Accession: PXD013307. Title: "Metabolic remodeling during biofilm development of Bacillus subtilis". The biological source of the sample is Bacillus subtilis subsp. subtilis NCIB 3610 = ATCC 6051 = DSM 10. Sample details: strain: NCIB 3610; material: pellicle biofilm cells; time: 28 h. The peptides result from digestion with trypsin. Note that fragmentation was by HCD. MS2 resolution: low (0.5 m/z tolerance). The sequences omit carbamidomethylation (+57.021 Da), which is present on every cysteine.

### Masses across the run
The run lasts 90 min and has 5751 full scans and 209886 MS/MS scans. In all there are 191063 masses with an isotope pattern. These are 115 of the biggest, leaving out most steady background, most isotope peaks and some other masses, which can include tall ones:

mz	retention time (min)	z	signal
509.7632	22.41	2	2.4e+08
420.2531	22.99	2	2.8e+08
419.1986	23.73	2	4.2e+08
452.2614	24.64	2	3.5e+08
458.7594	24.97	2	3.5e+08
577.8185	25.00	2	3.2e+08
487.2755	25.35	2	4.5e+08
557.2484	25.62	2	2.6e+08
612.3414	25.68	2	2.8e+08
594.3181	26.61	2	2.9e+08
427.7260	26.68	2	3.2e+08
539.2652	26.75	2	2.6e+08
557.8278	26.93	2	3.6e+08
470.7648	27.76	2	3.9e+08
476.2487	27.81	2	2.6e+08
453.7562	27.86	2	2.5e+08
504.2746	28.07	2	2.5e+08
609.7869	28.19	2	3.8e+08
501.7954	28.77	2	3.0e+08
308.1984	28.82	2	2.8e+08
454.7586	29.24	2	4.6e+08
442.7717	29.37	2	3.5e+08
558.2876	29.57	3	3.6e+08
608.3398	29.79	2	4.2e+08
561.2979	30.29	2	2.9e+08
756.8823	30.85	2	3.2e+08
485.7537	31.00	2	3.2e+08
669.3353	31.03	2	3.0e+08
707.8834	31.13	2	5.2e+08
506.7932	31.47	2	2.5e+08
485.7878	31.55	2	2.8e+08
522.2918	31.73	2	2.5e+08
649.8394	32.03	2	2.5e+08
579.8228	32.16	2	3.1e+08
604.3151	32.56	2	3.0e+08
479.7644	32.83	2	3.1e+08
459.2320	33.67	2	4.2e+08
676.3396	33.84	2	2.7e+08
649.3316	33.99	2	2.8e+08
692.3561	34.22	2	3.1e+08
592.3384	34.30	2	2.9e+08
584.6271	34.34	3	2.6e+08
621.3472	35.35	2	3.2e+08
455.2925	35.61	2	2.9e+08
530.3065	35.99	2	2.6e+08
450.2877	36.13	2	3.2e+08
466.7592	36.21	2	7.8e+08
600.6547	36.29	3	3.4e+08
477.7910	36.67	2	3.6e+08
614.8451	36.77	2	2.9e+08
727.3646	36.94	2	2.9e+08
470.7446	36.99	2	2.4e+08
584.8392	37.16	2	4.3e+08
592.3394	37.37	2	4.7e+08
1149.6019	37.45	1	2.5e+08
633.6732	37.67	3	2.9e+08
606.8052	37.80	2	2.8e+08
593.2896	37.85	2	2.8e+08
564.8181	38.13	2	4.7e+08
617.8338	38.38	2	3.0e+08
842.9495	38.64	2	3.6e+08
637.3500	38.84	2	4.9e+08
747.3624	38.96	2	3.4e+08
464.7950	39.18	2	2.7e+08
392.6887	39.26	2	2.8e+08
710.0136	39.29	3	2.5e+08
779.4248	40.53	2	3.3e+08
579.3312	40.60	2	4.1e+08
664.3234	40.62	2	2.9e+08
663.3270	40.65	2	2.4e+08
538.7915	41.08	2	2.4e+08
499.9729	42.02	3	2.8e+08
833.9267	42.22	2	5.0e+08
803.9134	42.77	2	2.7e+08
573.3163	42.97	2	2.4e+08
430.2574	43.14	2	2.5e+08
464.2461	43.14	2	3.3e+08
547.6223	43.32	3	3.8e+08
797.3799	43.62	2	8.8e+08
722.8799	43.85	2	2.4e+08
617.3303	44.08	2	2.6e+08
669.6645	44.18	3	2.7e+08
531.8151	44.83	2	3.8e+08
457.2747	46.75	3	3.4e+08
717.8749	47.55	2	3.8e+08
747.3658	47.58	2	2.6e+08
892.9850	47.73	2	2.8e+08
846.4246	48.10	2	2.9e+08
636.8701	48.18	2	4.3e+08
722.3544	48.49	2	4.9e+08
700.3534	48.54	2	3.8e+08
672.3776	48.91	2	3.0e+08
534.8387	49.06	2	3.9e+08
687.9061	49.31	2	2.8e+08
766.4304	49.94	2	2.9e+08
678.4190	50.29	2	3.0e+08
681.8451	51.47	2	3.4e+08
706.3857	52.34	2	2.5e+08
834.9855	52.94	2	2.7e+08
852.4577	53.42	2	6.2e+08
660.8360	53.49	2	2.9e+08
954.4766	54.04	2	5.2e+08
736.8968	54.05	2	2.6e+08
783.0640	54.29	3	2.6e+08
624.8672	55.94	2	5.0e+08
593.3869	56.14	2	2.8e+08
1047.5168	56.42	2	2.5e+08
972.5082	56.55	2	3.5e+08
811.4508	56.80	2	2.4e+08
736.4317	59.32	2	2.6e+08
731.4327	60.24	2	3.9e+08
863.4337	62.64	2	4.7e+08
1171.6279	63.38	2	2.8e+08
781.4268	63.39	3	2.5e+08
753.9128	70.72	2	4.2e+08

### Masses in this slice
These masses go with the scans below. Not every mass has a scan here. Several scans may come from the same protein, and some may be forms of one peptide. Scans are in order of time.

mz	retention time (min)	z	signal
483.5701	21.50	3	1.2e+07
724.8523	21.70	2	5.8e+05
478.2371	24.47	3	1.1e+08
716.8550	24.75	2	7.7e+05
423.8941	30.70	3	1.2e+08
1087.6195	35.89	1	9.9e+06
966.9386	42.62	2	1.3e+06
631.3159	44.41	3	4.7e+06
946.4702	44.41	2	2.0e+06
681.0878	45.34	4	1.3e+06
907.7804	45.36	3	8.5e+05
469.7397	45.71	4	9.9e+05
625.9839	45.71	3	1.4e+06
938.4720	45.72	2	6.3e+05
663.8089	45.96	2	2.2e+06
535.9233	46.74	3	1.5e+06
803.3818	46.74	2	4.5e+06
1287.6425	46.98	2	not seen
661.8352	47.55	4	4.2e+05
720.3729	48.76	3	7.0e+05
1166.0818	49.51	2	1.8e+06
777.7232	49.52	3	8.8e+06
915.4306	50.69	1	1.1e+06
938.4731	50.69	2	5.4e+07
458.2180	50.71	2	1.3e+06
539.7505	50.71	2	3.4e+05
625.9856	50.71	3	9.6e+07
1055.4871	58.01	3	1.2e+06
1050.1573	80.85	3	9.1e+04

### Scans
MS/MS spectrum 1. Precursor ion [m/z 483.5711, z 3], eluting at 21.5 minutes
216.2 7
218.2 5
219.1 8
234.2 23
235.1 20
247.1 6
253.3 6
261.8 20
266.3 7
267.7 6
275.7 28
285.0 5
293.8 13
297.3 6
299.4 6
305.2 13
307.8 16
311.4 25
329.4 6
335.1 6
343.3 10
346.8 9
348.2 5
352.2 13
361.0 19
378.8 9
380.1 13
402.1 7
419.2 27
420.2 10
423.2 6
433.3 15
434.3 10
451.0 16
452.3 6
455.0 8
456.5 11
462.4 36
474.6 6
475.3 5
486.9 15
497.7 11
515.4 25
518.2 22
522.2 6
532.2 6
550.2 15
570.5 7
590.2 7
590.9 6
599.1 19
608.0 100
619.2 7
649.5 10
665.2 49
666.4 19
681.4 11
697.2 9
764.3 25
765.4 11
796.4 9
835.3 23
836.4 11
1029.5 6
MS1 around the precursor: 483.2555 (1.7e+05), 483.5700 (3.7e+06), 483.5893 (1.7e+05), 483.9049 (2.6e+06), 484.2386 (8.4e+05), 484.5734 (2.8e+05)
Peak annotations: y(2) (234.2) | y(3) (305.2) | y(4) (419.2) | y(5) (518.2) | y(6) (665.2) | y(7) (764.3) | y(8) (835.3) | y(9)++ (486.9) | y(10) (1029.5) | y(10)++ (515.4) | y(12)++ (608.0) | y(13)++ (681.4) | b(6)++ (307.8) | b(7)++ (343.3) | y(2)-H2O (216.2) | y(7) isotope (765.4) | y(8) isotope (836.4)
Sequence: SM[Oxidation]GQGHAVFVNASK
ID confidence: 99%
Protein: High-affinity zinc uptake system protein ZnuA (znuA, O34966)

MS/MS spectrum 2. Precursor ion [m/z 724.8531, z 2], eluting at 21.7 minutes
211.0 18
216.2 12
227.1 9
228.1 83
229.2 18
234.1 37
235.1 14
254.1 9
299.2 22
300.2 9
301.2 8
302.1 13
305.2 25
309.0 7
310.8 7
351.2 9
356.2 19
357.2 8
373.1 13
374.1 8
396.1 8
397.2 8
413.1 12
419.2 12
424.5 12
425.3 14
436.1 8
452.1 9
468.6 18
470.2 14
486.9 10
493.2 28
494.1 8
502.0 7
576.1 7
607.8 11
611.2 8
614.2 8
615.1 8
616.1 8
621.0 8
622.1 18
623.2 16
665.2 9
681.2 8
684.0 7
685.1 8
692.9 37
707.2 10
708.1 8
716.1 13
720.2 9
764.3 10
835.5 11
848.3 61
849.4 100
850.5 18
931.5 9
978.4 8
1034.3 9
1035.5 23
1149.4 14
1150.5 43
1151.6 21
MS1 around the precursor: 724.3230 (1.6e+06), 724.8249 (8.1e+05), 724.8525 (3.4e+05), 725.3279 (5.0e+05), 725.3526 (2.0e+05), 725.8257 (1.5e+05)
Same neutral mass as scan 1, in a different charge state and at about the same time. Recurring here: that scan's y(2), y(3), y(4), y(6), y(7), y(8), y(9)++ and y(13)++.
Peak annotations: y(2) (234.1) | y(3) (305.2) | y(4) (419.2) | y(6) (665.2) | y(7) (764.3) | y(8) (835.5) | y(9)++ (486.9) | y(13)++ (681.2) | b(6) (614.2) | b(7) (685.1) | b(9) (931.5) | y(2)-H2O (216.2) | p-H2O++ (716.1)
Sequence: SM[Oxidation]GQGHAVFVNASK
ID confidence: 90%
Protein: High-affinity zinc uptake system protein ZnuA (znuA, O34966)

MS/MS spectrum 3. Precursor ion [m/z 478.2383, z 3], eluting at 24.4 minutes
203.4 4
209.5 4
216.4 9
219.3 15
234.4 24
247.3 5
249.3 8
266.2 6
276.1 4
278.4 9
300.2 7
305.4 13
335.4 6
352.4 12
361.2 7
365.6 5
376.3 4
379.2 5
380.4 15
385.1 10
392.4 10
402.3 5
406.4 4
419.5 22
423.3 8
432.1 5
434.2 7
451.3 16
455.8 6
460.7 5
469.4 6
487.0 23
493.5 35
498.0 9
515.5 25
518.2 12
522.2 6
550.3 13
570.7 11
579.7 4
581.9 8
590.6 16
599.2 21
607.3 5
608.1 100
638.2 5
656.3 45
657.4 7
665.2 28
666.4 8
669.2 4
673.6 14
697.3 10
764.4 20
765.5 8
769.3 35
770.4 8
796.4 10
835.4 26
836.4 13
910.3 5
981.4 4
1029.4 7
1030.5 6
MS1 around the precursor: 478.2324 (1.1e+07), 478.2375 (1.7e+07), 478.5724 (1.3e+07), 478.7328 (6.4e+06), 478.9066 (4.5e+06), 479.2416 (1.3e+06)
Compared with scan 1, the neutral mass is about 16.00 Da lighter. Recurring here: that scan's y(3), y(4), y(5), y(7), y(8), y(9)++, y(10)++ and y(12)++. Moved by the same mass, divided by the ion's charge: scan 1's b(7)++ to 335.4, y(13)++ to 673.6.
Peak annotations: y(2) (234.4) | y(3) (305.4) | y(4) (419.5) | y(5) (518.2) | y(7) (764.4) | y(8) (835.4) | y(9)++ (487.0) | y(10)++ (515.5) | y(11)++ (579.7) | y(12)++ (608.1) | y(13)++ (673.6) | b(2) (219.3) | b(3) (276.1) | b(7) (669.2) | b(7)++ (335.4) | b(8)++ (385.1) | y(4)-NH3 (402.3) | y(6) or y(13)-NH3++ (665.2) | y(7) isotope (765.5) | y(8) isotope (836.4)
Sequence: SMGQGHAVFVNASK
ID confidence: 99%
Protein: High-affinity zinc uptake system protein ZnuA (znuA, O34966)

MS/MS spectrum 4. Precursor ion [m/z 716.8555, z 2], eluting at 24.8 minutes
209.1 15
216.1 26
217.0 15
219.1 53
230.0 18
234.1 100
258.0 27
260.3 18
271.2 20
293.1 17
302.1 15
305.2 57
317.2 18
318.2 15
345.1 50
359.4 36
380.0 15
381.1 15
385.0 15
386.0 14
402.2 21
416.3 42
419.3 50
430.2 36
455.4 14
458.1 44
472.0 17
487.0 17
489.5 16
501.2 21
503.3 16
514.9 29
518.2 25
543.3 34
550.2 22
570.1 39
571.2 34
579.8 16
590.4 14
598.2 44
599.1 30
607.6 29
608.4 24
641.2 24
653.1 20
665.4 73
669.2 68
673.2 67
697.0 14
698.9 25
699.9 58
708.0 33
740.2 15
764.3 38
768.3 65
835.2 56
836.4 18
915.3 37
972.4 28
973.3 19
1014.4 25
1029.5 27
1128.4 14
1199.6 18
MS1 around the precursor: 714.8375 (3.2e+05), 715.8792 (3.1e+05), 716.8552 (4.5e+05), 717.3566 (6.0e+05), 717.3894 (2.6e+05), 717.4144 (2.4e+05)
Same neutral mass as scan 3, in a different charge state and at about the same time. The peaks in common include scan 3's b(7), y(2), y(3), y(4), y(5), y(7), y(9)++ and y(13)++.
Peak annotations: y(2) (234.1) | y(3) (305.2) | y(4) (419.3) | y(5) (518.2) | y(6) (665.4) | y(7) (764.3) | y(9) (972.4) | y(9)++ (487.0) | y(10) (1029.5) | y(13)++ (673.2) | b(2) (219.1) | b(6) (598.2) | b(7) (669.2) | b(8) (768.3) | b(9) (915.3) | b(9)++ (458.1) | b(10) (1014.4) | b(11) (1128.4) | b(12) (1199.6) | y(2)-H2O (216.1) | y(4)-NH3 (402.2) | y(5)-NH3 (501.2) | b(3)-H2O (258.0) | a(7) (641.2) | p-H2O++ (708.0) | y(9) isotope (973.3)
Sequence: SMGQGHAVFVNASK
ID confidence: 99%
Protein: High-affinity zinc uptake system protein ZnuA (znuA, O34966)

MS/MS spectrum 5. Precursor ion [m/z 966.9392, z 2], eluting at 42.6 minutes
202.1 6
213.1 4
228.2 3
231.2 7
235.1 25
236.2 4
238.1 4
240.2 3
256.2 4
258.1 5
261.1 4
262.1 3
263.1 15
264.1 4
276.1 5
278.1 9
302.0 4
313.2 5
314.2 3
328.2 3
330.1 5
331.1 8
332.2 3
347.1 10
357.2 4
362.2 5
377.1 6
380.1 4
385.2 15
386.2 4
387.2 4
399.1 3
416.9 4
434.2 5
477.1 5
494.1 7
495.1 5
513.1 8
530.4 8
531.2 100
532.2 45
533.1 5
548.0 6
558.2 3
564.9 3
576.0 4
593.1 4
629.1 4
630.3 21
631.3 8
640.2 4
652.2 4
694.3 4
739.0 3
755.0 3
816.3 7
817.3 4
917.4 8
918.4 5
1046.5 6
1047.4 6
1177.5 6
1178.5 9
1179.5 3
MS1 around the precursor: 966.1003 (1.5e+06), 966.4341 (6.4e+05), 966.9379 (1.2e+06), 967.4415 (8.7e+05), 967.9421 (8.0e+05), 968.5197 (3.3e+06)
Peak annotations: y(2) (276.1) | y(3) (347.1) | y(4) (434.2) | y(5) (531.2) | y(6) (630.3) | y(7) (816.3) | y(8) (917.4) | y(9) (1046.5) | y(10) (1177.5) | b(2) (263.1) | b(3) (377.1) | b(5) (593.1) | y(2)-H2O (258.1) | y(3)-NH3 (330.1) | a(2) (235.1) | y(5) isotope (532.2) | y(6) isotope (631.3) | y(7) isotope (817.3) | y(8) isotope (918.4)
Sequence: VYNSEYMETWVPSAEK
ID confidence: 99%
Protein: High-affinity zinc uptake system protein ZnuA (znuA, O34966)

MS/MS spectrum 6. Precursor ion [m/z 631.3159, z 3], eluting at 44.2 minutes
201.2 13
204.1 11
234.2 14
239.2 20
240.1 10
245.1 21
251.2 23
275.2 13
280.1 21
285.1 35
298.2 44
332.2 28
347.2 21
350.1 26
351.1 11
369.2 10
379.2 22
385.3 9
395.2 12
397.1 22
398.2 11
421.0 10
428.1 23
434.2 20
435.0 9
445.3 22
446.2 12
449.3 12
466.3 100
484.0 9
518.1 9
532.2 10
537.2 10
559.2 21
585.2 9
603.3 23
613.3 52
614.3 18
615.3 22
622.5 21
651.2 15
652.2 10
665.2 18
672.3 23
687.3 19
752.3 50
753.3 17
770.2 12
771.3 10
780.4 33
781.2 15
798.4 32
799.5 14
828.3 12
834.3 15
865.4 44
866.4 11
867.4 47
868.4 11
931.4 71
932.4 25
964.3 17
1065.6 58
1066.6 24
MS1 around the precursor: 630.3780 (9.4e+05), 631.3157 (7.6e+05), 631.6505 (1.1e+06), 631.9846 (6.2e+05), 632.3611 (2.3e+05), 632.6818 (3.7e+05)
Peak annotations: y(3) (395.2) | y(5) (687.3) | y(6) (834.3) | y(7) (931.4) | y(7)++ (466.3) | b(2) (251.2) | b(3) (350.1) | b(4) (449.3) | b(6) (651.2) | b(7) (798.4) | b(10)++ (603.3) | b(3)-H2O (332.2) | b(7) isotope (799.5) | y(7) isotope (932.4)
Sequence: LHVVTTFYPM[Oxidation]YEFTK
ID confidence: 99%
Protein: High-affinity zinc uptake system protein ZnuA (znuA, O34966)

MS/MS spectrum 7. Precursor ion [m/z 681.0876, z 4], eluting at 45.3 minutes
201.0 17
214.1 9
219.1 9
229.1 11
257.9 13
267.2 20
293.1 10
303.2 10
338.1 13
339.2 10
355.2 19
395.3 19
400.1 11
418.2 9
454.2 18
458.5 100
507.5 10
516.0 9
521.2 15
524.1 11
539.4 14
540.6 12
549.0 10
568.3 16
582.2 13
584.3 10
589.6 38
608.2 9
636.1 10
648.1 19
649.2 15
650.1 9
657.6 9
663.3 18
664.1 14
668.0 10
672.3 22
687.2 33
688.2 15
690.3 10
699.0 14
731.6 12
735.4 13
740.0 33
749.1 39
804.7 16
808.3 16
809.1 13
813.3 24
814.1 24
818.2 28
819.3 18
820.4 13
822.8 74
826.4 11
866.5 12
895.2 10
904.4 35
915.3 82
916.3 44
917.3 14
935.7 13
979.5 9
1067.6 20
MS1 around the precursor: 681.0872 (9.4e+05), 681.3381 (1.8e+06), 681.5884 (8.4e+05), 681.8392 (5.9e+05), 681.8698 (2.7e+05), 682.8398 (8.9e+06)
Peak annotations: y(3) (395.3) | y(4) (524.1) | y(5) (687.2) | y(6) (818.2) | y(7) (915.3) | y(7)++ (458.5) | b(5) (418.2) | b(13)++ (648.1) | b(15)++ (749.1) | b(16)++ (822.8) | b(17)++ (904.4) | b(5)-H2O (400.1) | b(15)-H2O++ (740.0) | y(13)++ or b(16)-H2O++ (813.3) | y(5) isotope (688.2) | y(6) isotope (819.3) | y(7) isotope (916.3)
Sequence: GSADSKGDKLHVVTTFYPMYEFTK
ID confidence: 90%
Protein: High-affinity zinc uptake system protein ZnuA (znuA, O34966)

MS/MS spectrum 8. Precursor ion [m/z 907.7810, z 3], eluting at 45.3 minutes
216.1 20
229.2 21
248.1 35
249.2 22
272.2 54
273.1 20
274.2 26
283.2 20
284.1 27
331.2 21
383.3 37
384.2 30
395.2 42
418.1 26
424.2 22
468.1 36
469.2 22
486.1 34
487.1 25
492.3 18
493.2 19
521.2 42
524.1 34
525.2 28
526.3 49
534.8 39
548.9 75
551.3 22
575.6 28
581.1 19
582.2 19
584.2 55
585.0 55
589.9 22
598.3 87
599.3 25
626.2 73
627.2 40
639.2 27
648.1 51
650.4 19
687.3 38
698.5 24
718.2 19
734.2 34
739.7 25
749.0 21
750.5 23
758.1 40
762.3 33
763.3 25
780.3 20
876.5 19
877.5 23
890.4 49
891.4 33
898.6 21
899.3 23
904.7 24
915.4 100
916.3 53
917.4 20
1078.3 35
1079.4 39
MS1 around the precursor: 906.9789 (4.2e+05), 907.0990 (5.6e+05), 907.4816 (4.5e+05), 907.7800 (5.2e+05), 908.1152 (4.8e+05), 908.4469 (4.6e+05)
Same neutral mass as scan 7, at another charge and at about the same time. Shared peaks include scan 7's b(5), b(13)++, b(15)++, y(3), y(4), y(5) and y(7).
Peak annotations: y(2) (248.1) | y(3) (395.2) | y(4) (524.1) | y(5) (687.3) | y(7) (915.4) | y(8) (1078.3) | y(15)+++ (626.2) | b(3) (216.1) | b(4) (331.2) | b(5) (418.1) | b(8) (718.2) | b(9)++ (424.2) | b(12)++ (598.3) | b(13)++ (648.1) | b(14)++ (698.5) | b(15)++ (749.0) | b(11)++ or b(16)+++ (548.9) | y(7) isotope (916.3)
Sequence: GSADSKGDKLHVVTTFYPMYEFTK
ID confidence: 99%
Protein: High-affinity zinc uptake system protein ZnuA (znuA, O34966)

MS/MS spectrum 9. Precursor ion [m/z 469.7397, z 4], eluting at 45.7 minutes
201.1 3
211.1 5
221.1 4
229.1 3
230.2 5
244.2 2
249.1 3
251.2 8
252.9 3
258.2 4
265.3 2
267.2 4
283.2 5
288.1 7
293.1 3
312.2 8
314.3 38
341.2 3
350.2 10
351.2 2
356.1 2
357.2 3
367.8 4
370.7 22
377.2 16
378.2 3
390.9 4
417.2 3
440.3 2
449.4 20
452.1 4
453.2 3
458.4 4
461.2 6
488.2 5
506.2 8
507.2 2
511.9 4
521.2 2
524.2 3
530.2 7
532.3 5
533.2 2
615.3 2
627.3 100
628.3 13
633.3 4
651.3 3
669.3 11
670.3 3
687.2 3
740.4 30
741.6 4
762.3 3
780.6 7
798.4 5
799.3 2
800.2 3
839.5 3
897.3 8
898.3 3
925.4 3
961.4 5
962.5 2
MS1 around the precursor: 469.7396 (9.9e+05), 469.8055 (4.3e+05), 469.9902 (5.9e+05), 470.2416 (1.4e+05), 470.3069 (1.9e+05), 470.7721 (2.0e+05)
Relative to scan 6, the neutral mass is about 16.00 Da lighter. Recurring here: that scan's b(2), b(3), b(6), b(7) and y(5). Moved by the same mass, divided by the ion's charge: scan 6's y(7)++ to 458.4.
Peak annotations: y(4) (524.2) | y(5) (687.2) | y(7)++ (458.4) | b(2) (251.2) | b(3) (350.2) | b(6) (651.3) | b(7) (798.4) | b(8) (961.4) | y(2)-H2O (230.2) | y(3)-H2O (377.2) | y(5)-H2O (669.3) | b(4) or y(7)-H2O++ (449.4) | b(3) isotope (351.2) | b(7) isotope (799.3) | b(8) isotope (962.5)
Sequence: LHVVTTFYPMYEFTK
ID confidence: 99%
Protein: High-affinity zinc uptake system protein ZnuA (znuA, O34966)

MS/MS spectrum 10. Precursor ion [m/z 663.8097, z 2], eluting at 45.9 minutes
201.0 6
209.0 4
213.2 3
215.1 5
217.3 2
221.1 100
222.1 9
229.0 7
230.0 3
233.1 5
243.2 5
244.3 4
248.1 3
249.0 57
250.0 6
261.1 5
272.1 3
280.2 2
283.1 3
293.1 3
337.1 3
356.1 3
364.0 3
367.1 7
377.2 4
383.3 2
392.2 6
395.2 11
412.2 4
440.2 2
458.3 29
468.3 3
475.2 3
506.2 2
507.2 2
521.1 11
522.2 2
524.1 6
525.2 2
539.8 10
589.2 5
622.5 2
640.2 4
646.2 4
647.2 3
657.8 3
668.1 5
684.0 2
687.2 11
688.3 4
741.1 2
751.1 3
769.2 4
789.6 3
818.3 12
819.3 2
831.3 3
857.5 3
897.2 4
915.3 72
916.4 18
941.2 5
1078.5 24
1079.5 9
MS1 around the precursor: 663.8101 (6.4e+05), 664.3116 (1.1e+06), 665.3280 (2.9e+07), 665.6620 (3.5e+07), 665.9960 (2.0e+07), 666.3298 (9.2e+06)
Relative to scan 9, this peptide measures about 549.32 Da lighter. The peaks in common include that scan's y(4), y(5) and y(7)++. Moved by the same mass: that scan's b(7) to 249.0 (b(2) here), b(8) to 412.2 (b(3) here).
Peak annotations: y(2) (248.1) | y(3) (395.2) | y(4) (524.1) | y(5) (687.2) | y(6) (818.3) | y(7) (915.3) | y(7)++ (458.3) | y(8) (1078.5) | y(8)++ (539.8) | b(2) (249.0) | b(3) (412.2) | b(5) (640.2) | y(3)-H2O (377.2) | y(4)-H2O (506.2) | a(2) (221.1) | y(4) isotope (525.2) | y(5) isotope (688.3) | y(6) isotope (819.3) | y(7) isotope (916.4) | y(8) isotope (1079.5)
Sequence: TFYPMYEFTK
ID confidence: 99%
Protein: High-affinity zinc uptake system protein ZnuA (znuA, O34966)

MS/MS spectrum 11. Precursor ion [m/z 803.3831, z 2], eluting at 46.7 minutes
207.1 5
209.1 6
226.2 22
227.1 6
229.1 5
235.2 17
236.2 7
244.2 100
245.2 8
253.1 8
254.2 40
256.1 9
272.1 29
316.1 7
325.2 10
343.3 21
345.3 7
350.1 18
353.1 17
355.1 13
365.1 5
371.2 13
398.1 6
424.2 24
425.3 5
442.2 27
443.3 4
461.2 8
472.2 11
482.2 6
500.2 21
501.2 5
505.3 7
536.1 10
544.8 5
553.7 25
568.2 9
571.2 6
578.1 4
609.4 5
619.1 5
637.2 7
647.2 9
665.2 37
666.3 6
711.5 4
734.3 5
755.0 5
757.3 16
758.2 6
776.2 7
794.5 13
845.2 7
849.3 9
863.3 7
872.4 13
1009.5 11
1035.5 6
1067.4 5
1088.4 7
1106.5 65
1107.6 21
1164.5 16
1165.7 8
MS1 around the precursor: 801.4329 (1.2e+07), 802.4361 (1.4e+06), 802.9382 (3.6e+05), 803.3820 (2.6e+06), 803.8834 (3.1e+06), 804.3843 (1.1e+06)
Peak annotations: y(3) (345.3) | y(4) (442.2) | y(5) (571.2) | y(6) (757.3) | y(7) (872.4) | y(8) (1009.5) | y(8)++ (505.3) | y(9) (1106.5) | y(9)++ (553.7) | y(12)++ (711.5) | y(13)++ (755.0) | b(3) (272.1) | b(4) (371.2) | b(5) (500.2) | b(7) (734.3) | b(8) (849.3) | b(9) (1035.5) | b(10) (1164.5) | y(2)-H2O (226.2) | y(4)-H2O (424.2) | y(9)-H2O (1088.4) | b(3)-H2O (254.2) | b(4)-H2O (353.1) | b(5)-H2O (482.2) | a(4) (343.3) | a(5) (472.2) | y(2) or a(3) (244.2) | p-H2O++ (794.5) | y(4) isotope (443.3) | b(5) isotope (501.2) | y(6) isotope (758.2) | y(9) isotope (1107.6)
Sequence: PSSVEPHDWEPTPK
ID confidence: 99%
Protein: High-affinity zinc uptake system protein ZnuA (znuA, O34966)

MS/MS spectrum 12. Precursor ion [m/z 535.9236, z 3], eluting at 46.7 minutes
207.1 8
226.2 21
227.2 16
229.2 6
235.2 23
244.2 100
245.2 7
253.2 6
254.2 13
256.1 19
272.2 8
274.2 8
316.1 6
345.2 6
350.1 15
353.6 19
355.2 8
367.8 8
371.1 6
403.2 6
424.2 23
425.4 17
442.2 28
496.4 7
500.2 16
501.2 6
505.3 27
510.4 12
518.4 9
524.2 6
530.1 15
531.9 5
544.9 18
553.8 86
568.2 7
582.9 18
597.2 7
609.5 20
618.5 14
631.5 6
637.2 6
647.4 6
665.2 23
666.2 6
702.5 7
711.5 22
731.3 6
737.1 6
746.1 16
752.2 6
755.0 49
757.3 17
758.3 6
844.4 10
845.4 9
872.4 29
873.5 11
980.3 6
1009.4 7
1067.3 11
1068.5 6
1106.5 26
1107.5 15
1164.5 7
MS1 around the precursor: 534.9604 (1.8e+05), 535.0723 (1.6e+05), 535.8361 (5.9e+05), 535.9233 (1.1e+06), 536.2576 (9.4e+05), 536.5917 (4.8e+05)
The same neutral mass as scan 11, at another charge and at about the same time. The peaks in common include scan 11's y(6), y(7), y(8), y(8)++, y(9), y(9)++, y(12)++ and y(13)++.
Peak annotations: y(2) (244.2) | y(3) (345.2) | y(4) (442.2) | y(6) (757.3) | y(7) (872.4) | y(8) (1009.4) | y(8)++ (505.3) | y(9) (1106.5) | y(9)++ (553.8) | y(10)++ (618.5) | y(12)++ (711.5) | y(13)++ (755.0) | b(3) (272.2) | b(4) (371.1) | b(5) (500.2) | b(6) (597.2) | b(7)++ (367.8) | b(9)++ (518.4) | b(10) (1164.5) | b(10)++ (582.9) | b(11)++ (631.5) | y(2)-H2O (226.2) | y(4)-H2O (424.2) | y(8)-H2O++ (496.4) | y(9)-H2O++ (544.9) | y(13)-H2O++ (746.1) | b(3)-H2O (254.2) | p-H2O+++ (530.1) | b(5) isotope (501.2) | y(6) isotope (758.3) | y(7) isotope (873.5) | y(9) isotope (1107.5)
Sequence: PSSVEPHDWEPTPK
ID confidence: 99%
Protein: High-affinity zinc uptake system protein ZnuA (znuA, O34966)

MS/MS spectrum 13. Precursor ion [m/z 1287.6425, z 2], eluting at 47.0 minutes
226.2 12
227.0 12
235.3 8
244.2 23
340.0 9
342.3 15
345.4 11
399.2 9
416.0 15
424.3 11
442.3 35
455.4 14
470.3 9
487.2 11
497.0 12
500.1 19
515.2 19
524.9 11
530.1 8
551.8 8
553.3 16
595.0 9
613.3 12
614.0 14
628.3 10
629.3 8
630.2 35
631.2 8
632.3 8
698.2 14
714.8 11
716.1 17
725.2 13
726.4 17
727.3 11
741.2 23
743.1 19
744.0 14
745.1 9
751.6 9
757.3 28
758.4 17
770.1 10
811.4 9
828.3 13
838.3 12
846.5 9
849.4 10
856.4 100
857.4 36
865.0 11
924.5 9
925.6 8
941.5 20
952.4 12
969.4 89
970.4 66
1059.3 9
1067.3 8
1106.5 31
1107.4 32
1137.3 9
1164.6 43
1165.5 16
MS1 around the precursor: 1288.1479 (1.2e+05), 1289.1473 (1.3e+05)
Against scan 11, this peptide measures about 968.52 Da heavier. Shared peaks include scan 11's y(3), y(4), y(6) and y(9).
Peak annotations: y(3) (345.4) | y(4) (442.3) | y(6) (757.3) | y(9) (1106.5) | b(4) (416.0) | b(5) (515.2) | b(6) (630.2) | b(8) (856.4) | b(9) (969.4) | y(4)-H2O (424.3) | y(5)-H2O (553.3) | b(2)-NH3 (227.0) | b(4)-NH3 (399.2) | b(6)-NH3 (613.3) | b(7)-H2O (725.2) | b(7)-NH3 (726.4) | b(8)-H2O (838.3) | b(9)-NH3 (952.4) | a(5) (487.2) | a(8) (828.3) | a(9) (941.5) | b(2)-H2O or y(2)-H2O (226.2) | y(2) or b(2) (244.2) | b(6) isotope (631.2) | y(6) isotope (758.4) | b(8) isotope (857.4) | b(9) isotope (970.4)
Sequence: DKGDVDLLIPSSVEPHDWEPTPK
ID confidence: 99%
Protein: High-affinity zinc uptake system protein ZnuA (znuA, O34966)

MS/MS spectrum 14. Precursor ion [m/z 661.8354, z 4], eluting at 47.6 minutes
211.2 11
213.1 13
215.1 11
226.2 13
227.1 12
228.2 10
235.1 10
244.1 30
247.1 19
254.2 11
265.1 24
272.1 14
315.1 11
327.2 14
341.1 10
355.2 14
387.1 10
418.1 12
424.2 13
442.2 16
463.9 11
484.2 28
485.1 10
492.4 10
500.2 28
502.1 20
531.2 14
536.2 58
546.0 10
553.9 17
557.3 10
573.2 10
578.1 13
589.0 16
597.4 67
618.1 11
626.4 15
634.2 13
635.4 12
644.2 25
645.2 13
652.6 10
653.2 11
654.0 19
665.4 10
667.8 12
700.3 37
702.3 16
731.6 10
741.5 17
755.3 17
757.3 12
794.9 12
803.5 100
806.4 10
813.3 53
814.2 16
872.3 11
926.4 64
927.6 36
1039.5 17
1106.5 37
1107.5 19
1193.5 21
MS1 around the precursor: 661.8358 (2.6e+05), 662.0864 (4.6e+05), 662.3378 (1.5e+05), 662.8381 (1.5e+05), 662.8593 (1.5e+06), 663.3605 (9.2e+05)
Relative to scan 13, this peptide measures about 70.04 Da heavier. Shared peaks include scan 13's y(4), y(6) and y(9). Shifted by that mass: that scan's b(6) to 700.3, b(8) to 926.4, b(9) to 1039.5.
Peak annotations: y(2) (244.1) | y(4) (442.2) | y(6) (757.3) | y(7) (872.3) | y(9) (1106.5) | y(9)++ (553.9) | y(11)++ (667.8) | y(13)++ (755.3) | y(14)++ (803.5) | y(14)+++ (536.2) | b(6) (700.3) | b(7) (813.3) | b(8) (926.4) | b(8)++ (463.9) | b(9) (1039.5) | y(3)-H2O (327.2) | y(4)-H2O (424.2) | a(5) (557.3) | b(7) isotope (814.2) | b(8) isotope (927.6) | y(9) isotope (1107.5)
Sequence: DK[Butyryl]GDVDLLIPSSVEPHDWEPTPK
ID confidence: 65%
Protein: High-affinity zinc uptake system protein ZnuA (znuA, O34966), if the peptide is right

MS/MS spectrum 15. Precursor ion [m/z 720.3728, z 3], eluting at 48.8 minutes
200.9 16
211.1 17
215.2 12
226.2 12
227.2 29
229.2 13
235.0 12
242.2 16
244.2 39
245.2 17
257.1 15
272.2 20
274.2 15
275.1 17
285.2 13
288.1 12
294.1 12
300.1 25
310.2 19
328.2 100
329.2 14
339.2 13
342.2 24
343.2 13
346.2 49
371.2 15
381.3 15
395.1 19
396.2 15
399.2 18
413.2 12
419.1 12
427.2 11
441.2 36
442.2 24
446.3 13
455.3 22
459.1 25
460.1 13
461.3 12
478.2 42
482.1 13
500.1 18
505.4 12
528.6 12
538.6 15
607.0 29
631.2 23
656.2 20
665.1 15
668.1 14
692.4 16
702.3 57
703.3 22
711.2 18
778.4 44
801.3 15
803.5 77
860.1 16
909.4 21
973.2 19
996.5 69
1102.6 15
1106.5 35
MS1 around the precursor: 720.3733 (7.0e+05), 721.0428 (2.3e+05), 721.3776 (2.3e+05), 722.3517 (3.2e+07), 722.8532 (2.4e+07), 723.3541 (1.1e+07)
Against scan 13, this peptide measures about 415.17 Da lighter. The peaks in common include that scan's y(9). Moved by the same mass: scan 13's b(6) to 215.2 (b(2) here), b(8) to 441.2 (b(4) here).
Peak annotations: y(2) (244.2) | y(8)++ (505.4) | y(9) (1106.5) | y(11)++ (668.1) | y(12)++ (711.2) | y(14)++ (803.5) | y(15)++ (860.1) | y(17)++ (973.2) | b(2) (215.2) | b(3) (328.2) | b(4) (441.2) | b(13)++ (702.3) | y(2)-H2O (226.2) | y(2)-NH3 (227.2) | b(3)-H2O (310.2) | a(3) (300.1)
Sequence: VDLLIPSSVEPHDWEPTPK
ID confidence: 99%
Protein: High-affinity zinc uptake system protein ZnuA (znuA, O34966)

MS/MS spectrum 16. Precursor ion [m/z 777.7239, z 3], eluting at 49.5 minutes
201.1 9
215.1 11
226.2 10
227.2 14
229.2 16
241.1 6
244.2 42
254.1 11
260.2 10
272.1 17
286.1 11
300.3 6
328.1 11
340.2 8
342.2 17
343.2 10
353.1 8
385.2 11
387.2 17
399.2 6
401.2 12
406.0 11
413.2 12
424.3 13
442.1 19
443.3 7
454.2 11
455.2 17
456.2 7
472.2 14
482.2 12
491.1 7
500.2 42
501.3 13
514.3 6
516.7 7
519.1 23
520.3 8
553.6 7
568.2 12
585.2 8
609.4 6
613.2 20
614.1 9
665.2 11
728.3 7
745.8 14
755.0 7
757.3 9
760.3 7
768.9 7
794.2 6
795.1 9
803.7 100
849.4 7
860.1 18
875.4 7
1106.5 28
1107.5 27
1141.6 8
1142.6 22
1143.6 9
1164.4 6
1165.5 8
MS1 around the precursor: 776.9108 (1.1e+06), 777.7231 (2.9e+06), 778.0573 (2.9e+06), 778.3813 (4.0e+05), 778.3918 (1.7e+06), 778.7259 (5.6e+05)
Compared with scan 15, this peptide measures about 172.05 Da heavier. The peaks in common include that scan's y(2), y(9), y(14)++ and y(15)++. Shifted by that mass: that scan's b(2) to 387.2 (b(4) here), b(3) to 500.2 (b(5) here).
Peak annotations: y(2) (244.2) | y(4) (442.1) | y(6) (757.3) | y(9) (1106.5) | y(9)++ (553.6) | y(13)++ (755.0) | y(14)++ (803.7) | y(15)++ (860.1) | b(3) (272.1) | b(4) (387.2) | b(5) (500.2) | y(3)-NH3 (328.1) | y(4)-H2O (424.3) | y(10)-H2O++ (609.4) | b(3)-H2O (254.1) | b(5)-H2O (482.2) | a(5) (472.2) | b(6) or b(12)++ (613.2) | y(4) isotope (443.3) | b(5) isotope (501.3)
Sequence: GDVDLLIPSSVEPHDWEPTPK
ID confidence: 99%
Protein: High-affinity zinc uptake system protein ZnuA (znuA, O34966)

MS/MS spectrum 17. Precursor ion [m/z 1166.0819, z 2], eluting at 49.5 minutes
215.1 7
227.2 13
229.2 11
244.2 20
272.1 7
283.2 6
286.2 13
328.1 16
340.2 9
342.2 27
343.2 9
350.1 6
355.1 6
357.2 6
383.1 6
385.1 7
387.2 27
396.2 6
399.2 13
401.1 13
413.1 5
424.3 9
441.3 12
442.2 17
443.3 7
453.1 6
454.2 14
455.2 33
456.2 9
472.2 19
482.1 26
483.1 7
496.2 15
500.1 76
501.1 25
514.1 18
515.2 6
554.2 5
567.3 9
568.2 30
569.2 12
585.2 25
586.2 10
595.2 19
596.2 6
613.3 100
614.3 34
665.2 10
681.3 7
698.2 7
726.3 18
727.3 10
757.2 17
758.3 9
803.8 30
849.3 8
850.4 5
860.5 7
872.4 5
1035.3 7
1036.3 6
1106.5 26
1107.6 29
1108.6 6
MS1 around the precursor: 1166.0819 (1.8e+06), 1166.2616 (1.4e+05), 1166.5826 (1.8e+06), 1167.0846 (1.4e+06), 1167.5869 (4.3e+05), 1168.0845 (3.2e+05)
The same neutral mass as scan 16, in a different charge state and at about the same time. The peaks in common include scan 16's b(3), b(4), b(5), y(2), y(4), y(6), y(9) and y(14)++.
Peak annotations: y(2) (244.2) | y(4) (442.2) | y(6) (757.2) | y(7) (872.4) | y(9) (1106.5) | y(14)++ (803.8) | b(3) (272.1) | b(4) (387.2) | b(5) (500.1) | b(6) (613.3) | b(7) (726.3) | y(2)-NH3 (227.2) | y(3)-NH3 (328.1) | y(4)-H2O (424.3) | y(5)-NH3 (554.2) | b(5)-H2O (482.1) | b(6)-H2O (595.2) | a(5) (472.2) | a(6) (585.2) | b(5) isotope (501.1) | b(6) isotope (614.3) | b(7) isotope (727.3) | y(6) isotope (758.3)
Sequence: GDVDLLIPSSVEPHDWEPTPK
ID confidence: 98%
Protein: High-affinity zinc uptake system protein ZnuA (znuA, O34966)

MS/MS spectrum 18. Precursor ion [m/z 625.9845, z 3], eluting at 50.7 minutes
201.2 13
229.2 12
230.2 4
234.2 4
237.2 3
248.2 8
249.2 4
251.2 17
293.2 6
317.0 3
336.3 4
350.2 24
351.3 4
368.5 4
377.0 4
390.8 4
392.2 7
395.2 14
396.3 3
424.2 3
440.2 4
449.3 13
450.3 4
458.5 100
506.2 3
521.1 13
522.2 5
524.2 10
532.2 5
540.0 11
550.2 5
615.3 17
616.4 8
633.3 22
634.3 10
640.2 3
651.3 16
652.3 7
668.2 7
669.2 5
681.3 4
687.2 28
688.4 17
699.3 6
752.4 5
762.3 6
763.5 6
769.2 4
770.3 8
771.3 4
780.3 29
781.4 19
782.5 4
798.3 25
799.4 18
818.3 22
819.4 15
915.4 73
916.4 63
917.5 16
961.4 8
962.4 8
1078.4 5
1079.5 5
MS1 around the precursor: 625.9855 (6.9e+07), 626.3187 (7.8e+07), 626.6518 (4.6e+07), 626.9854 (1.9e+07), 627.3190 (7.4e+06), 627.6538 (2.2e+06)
Same neutral mass as scan 9, at another charge, but 5 min later. Recurring here: that scan's b(2), b(3), b(6), b(7), b(8), y(4), y(5) and y(7)++.
Peak annotations: y(2) (248.2) | y(3) (395.2) | y(4) (524.2) | y(5) (687.2) | y(6) (818.3) | y(7) (915.4) | y(7)++ (458.5) | y(8) (1078.4) | y(8)++ (540.0) | b(2) (251.2) | b(3) (350.2) | b(4) (449.3) | b(5) (550.2) | b(6) (651.3) | b(7) (798.3) | b(8) (961.4) | b(6)-H2O (633.3) | b(3) isotope (351.3) | y(3) isotope (396.3) | b(4) isotope (450.3) | b(6)-H2O isotope (634.3) | b(6) isotope (652.3) | y(6) isotope (819.4)
Sequence: LHVVTTFYPMYEFTK
ID confidence: 99%
Protein: High-affinity zinc uptake system protein ZnuA (znuA, O34966)

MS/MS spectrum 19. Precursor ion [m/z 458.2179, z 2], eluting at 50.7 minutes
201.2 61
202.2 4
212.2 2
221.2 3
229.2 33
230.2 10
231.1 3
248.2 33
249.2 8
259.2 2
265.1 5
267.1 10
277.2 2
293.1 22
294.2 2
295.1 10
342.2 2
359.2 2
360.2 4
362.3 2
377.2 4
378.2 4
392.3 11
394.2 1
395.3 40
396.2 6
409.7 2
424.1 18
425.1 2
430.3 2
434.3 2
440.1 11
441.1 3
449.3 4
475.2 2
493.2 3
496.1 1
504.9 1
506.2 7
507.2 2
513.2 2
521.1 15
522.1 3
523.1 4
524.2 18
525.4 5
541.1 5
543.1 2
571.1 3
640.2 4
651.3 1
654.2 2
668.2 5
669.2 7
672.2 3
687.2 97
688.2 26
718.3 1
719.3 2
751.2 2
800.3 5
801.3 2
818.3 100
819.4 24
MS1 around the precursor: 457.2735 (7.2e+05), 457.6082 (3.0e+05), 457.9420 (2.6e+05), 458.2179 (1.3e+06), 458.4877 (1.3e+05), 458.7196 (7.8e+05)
Compared with scan 10, this peptide measures about 411.18 Da lighter. Shared peaks include scan 10's y(2), y(3), y(4), y(5) and y(6). Moved by the same mass: that scan's b(5) to 229.2 (b(2) here).
Peak annotations: y(2) (248.2) | y(3) (395.3) | y(4) (524.2) | y(5) (687.2) | y(6) (818.3) | b(2) (229.2) | b(3) (392.3) | b(4) (521.1) | b(5) (668.2) | y(3)-H2O (377.2) | y(4)-H2O (506.2) | y(5)-H2O (669.2) | a(2) (201.2) | y(3) isotope (396.2) | b(4) isotope (522.1) | y(4) isotope (525.4) | y(5) isotope (688.2) | y(6) isotope (819.4)
Sequence: PMYEFTK
ID confidence: 99%
Protein: High-affinity zinc uptake system protein ZnuA (znuA, O34966)

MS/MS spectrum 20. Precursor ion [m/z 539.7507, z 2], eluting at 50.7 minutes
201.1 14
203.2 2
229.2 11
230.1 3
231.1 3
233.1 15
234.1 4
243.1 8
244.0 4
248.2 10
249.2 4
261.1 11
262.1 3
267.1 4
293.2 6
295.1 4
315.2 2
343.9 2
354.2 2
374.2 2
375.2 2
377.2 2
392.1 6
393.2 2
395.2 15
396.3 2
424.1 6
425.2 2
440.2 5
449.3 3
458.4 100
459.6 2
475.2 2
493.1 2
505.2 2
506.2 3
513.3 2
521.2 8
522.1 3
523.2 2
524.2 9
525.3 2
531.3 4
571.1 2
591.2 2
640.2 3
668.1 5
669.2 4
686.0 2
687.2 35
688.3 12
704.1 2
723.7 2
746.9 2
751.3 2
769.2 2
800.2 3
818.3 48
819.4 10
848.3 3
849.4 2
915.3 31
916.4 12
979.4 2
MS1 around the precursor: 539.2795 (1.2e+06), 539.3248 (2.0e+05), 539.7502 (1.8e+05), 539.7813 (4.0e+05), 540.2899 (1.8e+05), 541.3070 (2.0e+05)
Compared with scan 19, the neutral mass is about 163.07 Da heavier. The two peak together, so the shorter may have broken off the longer in the ion source. The peaks in common include that scan's y(2), y(3), y(4), y(5) and y(6). Moved by the same mass: scan 19's b(2) to 392.1 (b(3) here).
Peak annotations: y(2) (248.2) | y(3) (395.2) | y(4) (524.2) | y(5) (687.2) | y(6) (818.3) | y(7) (915.3) | y(7)++ (458.4) | b(2) (261.1) | b(3) (392.1) | y(4)-H2O (506.2) | y(6)-H2O (800.2) | b(2)-H2O (243.1) | b(3)-H2O (374.2) | a(2) (233.1) | b(3) isotope (393.2) | y(3) isotope (396.3) | y(4) isotope (525.3) | y(5) isotope (688.3) | y(6) isotope (819.4) | y(7) isotope (916.4)
Sequence: YPMYEFTK
ID confidence: 99%
Protein: High-affinity zinc uptake system protein ZnuA (znuA, O34966)

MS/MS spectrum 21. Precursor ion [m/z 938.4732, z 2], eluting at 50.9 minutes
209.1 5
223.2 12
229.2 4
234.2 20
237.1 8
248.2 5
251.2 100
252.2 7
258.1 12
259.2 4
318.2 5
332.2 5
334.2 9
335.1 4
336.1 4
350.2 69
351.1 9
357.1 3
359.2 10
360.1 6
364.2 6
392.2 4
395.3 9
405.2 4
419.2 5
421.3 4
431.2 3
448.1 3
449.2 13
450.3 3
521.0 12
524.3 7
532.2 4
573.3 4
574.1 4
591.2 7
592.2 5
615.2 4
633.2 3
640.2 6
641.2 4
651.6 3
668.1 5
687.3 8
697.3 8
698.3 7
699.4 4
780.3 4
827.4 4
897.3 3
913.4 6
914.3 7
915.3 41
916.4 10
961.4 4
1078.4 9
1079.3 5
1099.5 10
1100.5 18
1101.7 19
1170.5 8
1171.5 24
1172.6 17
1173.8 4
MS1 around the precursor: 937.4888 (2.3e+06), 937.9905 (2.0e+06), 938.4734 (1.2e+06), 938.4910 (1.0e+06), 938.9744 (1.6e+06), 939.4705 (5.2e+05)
The same neutral mass as scan 18, at another charge and at about the same time. The peaks in common include that scan's b(4), b(8), y(2), y(3), y(4), y(5), y(7) and y(8).
Peak annotations: y(2) (248.2) | y(3) (395.3) | y(4) (524.3) | y(5) (687.3) | y(7) (915.3) | y(8) (1078.4) | b(2) (251.2) | b(3) (350.2) | b(4) (449.2) | b(8) (961.4) | y(7)-H2O (897.3) | b(3)-H2O (332.2) | b(4)-H2O (431.2) | b(9)-H2O++ (521.0) | b(10)-H2O (1171.5) | a(2) (223.2) | a(4) (421.3) | b(3) isotope (351.1) | b(4) isotope (450.3) | y(7) isotope (916.4) | y(8) isotope (1079.3) | b(10)-H2O isotope (1172.6)
Sequence: LHVVTTFYPMYEFTK
ID confidence: 99%
Protein: High-affinity zinc uptake system protein ZnuA (znuA, O34966)

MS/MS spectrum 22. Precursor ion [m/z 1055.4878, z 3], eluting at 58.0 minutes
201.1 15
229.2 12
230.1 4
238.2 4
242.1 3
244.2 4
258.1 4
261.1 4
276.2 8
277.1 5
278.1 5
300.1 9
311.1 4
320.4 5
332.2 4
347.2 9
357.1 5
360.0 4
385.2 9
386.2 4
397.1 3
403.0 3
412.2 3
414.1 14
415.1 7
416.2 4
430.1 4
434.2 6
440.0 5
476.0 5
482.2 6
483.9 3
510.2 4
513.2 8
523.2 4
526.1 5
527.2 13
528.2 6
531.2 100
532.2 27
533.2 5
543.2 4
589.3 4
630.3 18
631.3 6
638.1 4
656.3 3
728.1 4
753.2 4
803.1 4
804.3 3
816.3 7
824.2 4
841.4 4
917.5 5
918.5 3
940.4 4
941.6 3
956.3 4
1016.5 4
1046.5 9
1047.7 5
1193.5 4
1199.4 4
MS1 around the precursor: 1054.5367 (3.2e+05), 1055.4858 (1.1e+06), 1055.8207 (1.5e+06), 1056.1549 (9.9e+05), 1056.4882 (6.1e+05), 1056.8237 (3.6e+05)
Compared with scan 5, this peptide measures about 1231.58 Da heavier. Recurring here: that scan's y(2), y(3), y(4), y(5), y(6), y(7), y(8) and y(9).
Peak annotations: y(2) (276.2) | y(3) (347.2) | y(4) (434.2) | y(5) (531.2) | y(6) (630.3) | y(7) (816.3) | y(8) (917.5) | y(9) (1046.5) | y(10) (1193.5) | b(2) (229.2) | b(3) (300.1) | b(4) (414.1) | b(5) (527.2) | b(8) (841.4) | b(9) (956.3) | y(2)-H2O (258.1) | y(5)-H2O (513.2) | b(4)-NH3 (397.1) | b(5)-NH3 (510.2) | a(2) (201.1) | b(5) isotope (528.2) | y(5) isotope (532.2) | y(6) isotope (631.3) | y(8) isotope (918.5)
Sequence: DIANIQDADLFVYNSEYM[Oxidation]ETWVPSAEK
ID confidence: 99%
Protein: High-affinity zinc uptake system protein ZnuA (znuA, O34966)

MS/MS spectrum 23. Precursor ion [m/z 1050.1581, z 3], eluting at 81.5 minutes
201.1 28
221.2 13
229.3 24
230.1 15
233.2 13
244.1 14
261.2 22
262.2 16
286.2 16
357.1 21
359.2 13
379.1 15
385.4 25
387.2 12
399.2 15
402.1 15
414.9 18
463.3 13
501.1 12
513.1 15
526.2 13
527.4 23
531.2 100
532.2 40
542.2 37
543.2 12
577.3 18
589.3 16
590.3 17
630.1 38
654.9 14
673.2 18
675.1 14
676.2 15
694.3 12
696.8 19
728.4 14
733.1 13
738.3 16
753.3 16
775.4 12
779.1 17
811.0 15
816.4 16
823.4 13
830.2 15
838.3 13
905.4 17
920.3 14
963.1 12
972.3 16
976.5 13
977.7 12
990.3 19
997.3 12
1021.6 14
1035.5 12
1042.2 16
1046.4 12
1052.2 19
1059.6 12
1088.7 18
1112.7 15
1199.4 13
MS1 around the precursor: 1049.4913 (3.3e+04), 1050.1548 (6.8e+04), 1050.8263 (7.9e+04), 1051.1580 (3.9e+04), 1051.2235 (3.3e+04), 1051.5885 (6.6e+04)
Relative to scan 22, the neutral mass is about 15.99 Da lighter. The peaks in common include that scan's b(2), b(5), y(5), y(6), y(7) and y(9).
Peak annotations: y(5) (531.2) | y(6) (630.1) | y(7) (816.4) | y(9) (1046.4) | y(13)++ (779.1) | b(2) (229.3) | b(5) (527.4) | b(18)++ (1052.2) | b(7)-NH3 (753.3) | b(8)-H2O (823.4) | b(17)-H2O++ (977.7) | a(2) (201.1) | y(5) isotope (532.2)
Sequence: DIANIQDADLFVYNSEYMETWVPSAEK
ID confidence: 90%
Protein: High-affinity zinc uptake system protein ZnuA (znuA, O34966)

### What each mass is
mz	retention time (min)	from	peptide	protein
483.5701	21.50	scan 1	SM[Oxidation]GQGHAVFVNASK	znuA
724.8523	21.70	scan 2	SM[Oxidation]GQGHAVFVNASK	znuA
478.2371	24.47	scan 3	SMGQGHAVFVNASK	znuA
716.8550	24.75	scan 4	SMGQGHAVFVNASK	znuA
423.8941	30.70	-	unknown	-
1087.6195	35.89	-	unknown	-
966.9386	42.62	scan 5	VYNSEYMETWVPSAEK	znuA
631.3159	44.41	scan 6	LHVVTTFYPM[Oxidation]YEFTK	znuA
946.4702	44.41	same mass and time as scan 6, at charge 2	LHVVTTFYPM[Oxidation]YEFTK	znuA
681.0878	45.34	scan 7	GSADSKGDKLHVVTTFYPMYEFTK	znuA
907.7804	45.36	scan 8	GSADSKGDKLHVVTTFYPMYEFTK	znuA
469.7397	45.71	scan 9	LHVVTTFYPMYEFTK	znuA
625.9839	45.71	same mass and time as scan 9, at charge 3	LHVVTTFYPMYEFTK	znuA
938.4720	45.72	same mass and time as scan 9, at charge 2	LHVVTTFYPMYEFTK	znuA
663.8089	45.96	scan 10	TFYPMYEFTK	znuA
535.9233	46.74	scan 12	PSSVEPHDWEPTPK	znuA
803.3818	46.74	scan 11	PSSVEPHDWEPTPK	znuA
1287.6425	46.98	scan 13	DKGDVDLLIPSSVEPHDWEPTPK	znuA
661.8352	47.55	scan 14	DK[Butyryl]GDVDLLIPSSVEPHDWEPTPK (uncertain)	znuA, if the peptide is right
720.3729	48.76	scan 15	VDLLIPSSVEPHDWEPTPK	znuA
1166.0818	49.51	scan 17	GDVDLLIPSSVEPHDWEPTPK	znuA
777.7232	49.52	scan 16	GDVDLLIPSSVEPHDWEPTPK	znuA
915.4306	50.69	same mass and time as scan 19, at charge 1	PMYEFTK	znuA
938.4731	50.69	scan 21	LHVVTTFYPMYEFTK	znuA
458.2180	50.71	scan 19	PMYEFTK	znuA
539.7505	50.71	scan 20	YPMYEFTK	znuA
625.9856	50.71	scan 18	LHVVTTFYPMYEFTK	znuA
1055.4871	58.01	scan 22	DIANIQDADLFVYNSEYM[Oxidation]ETWVPSAEK	znuA
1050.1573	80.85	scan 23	DIANIQDADLFVYNSEYMETWVPSAEK	znuA

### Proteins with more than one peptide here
- Scans 1, 2, 3, 4, 5, 6, 7, 8, 9, 10, 11, 12, 13, 15, 16, 17, 18, 19, 20, 21, 22 and 23: 12 peptides of High-affinity zinc uptake system protein ZnuA (znuA, O34966). These scans cover residues 28-51 and 56-119 of its 319 residues. Scan 14 may belong here too.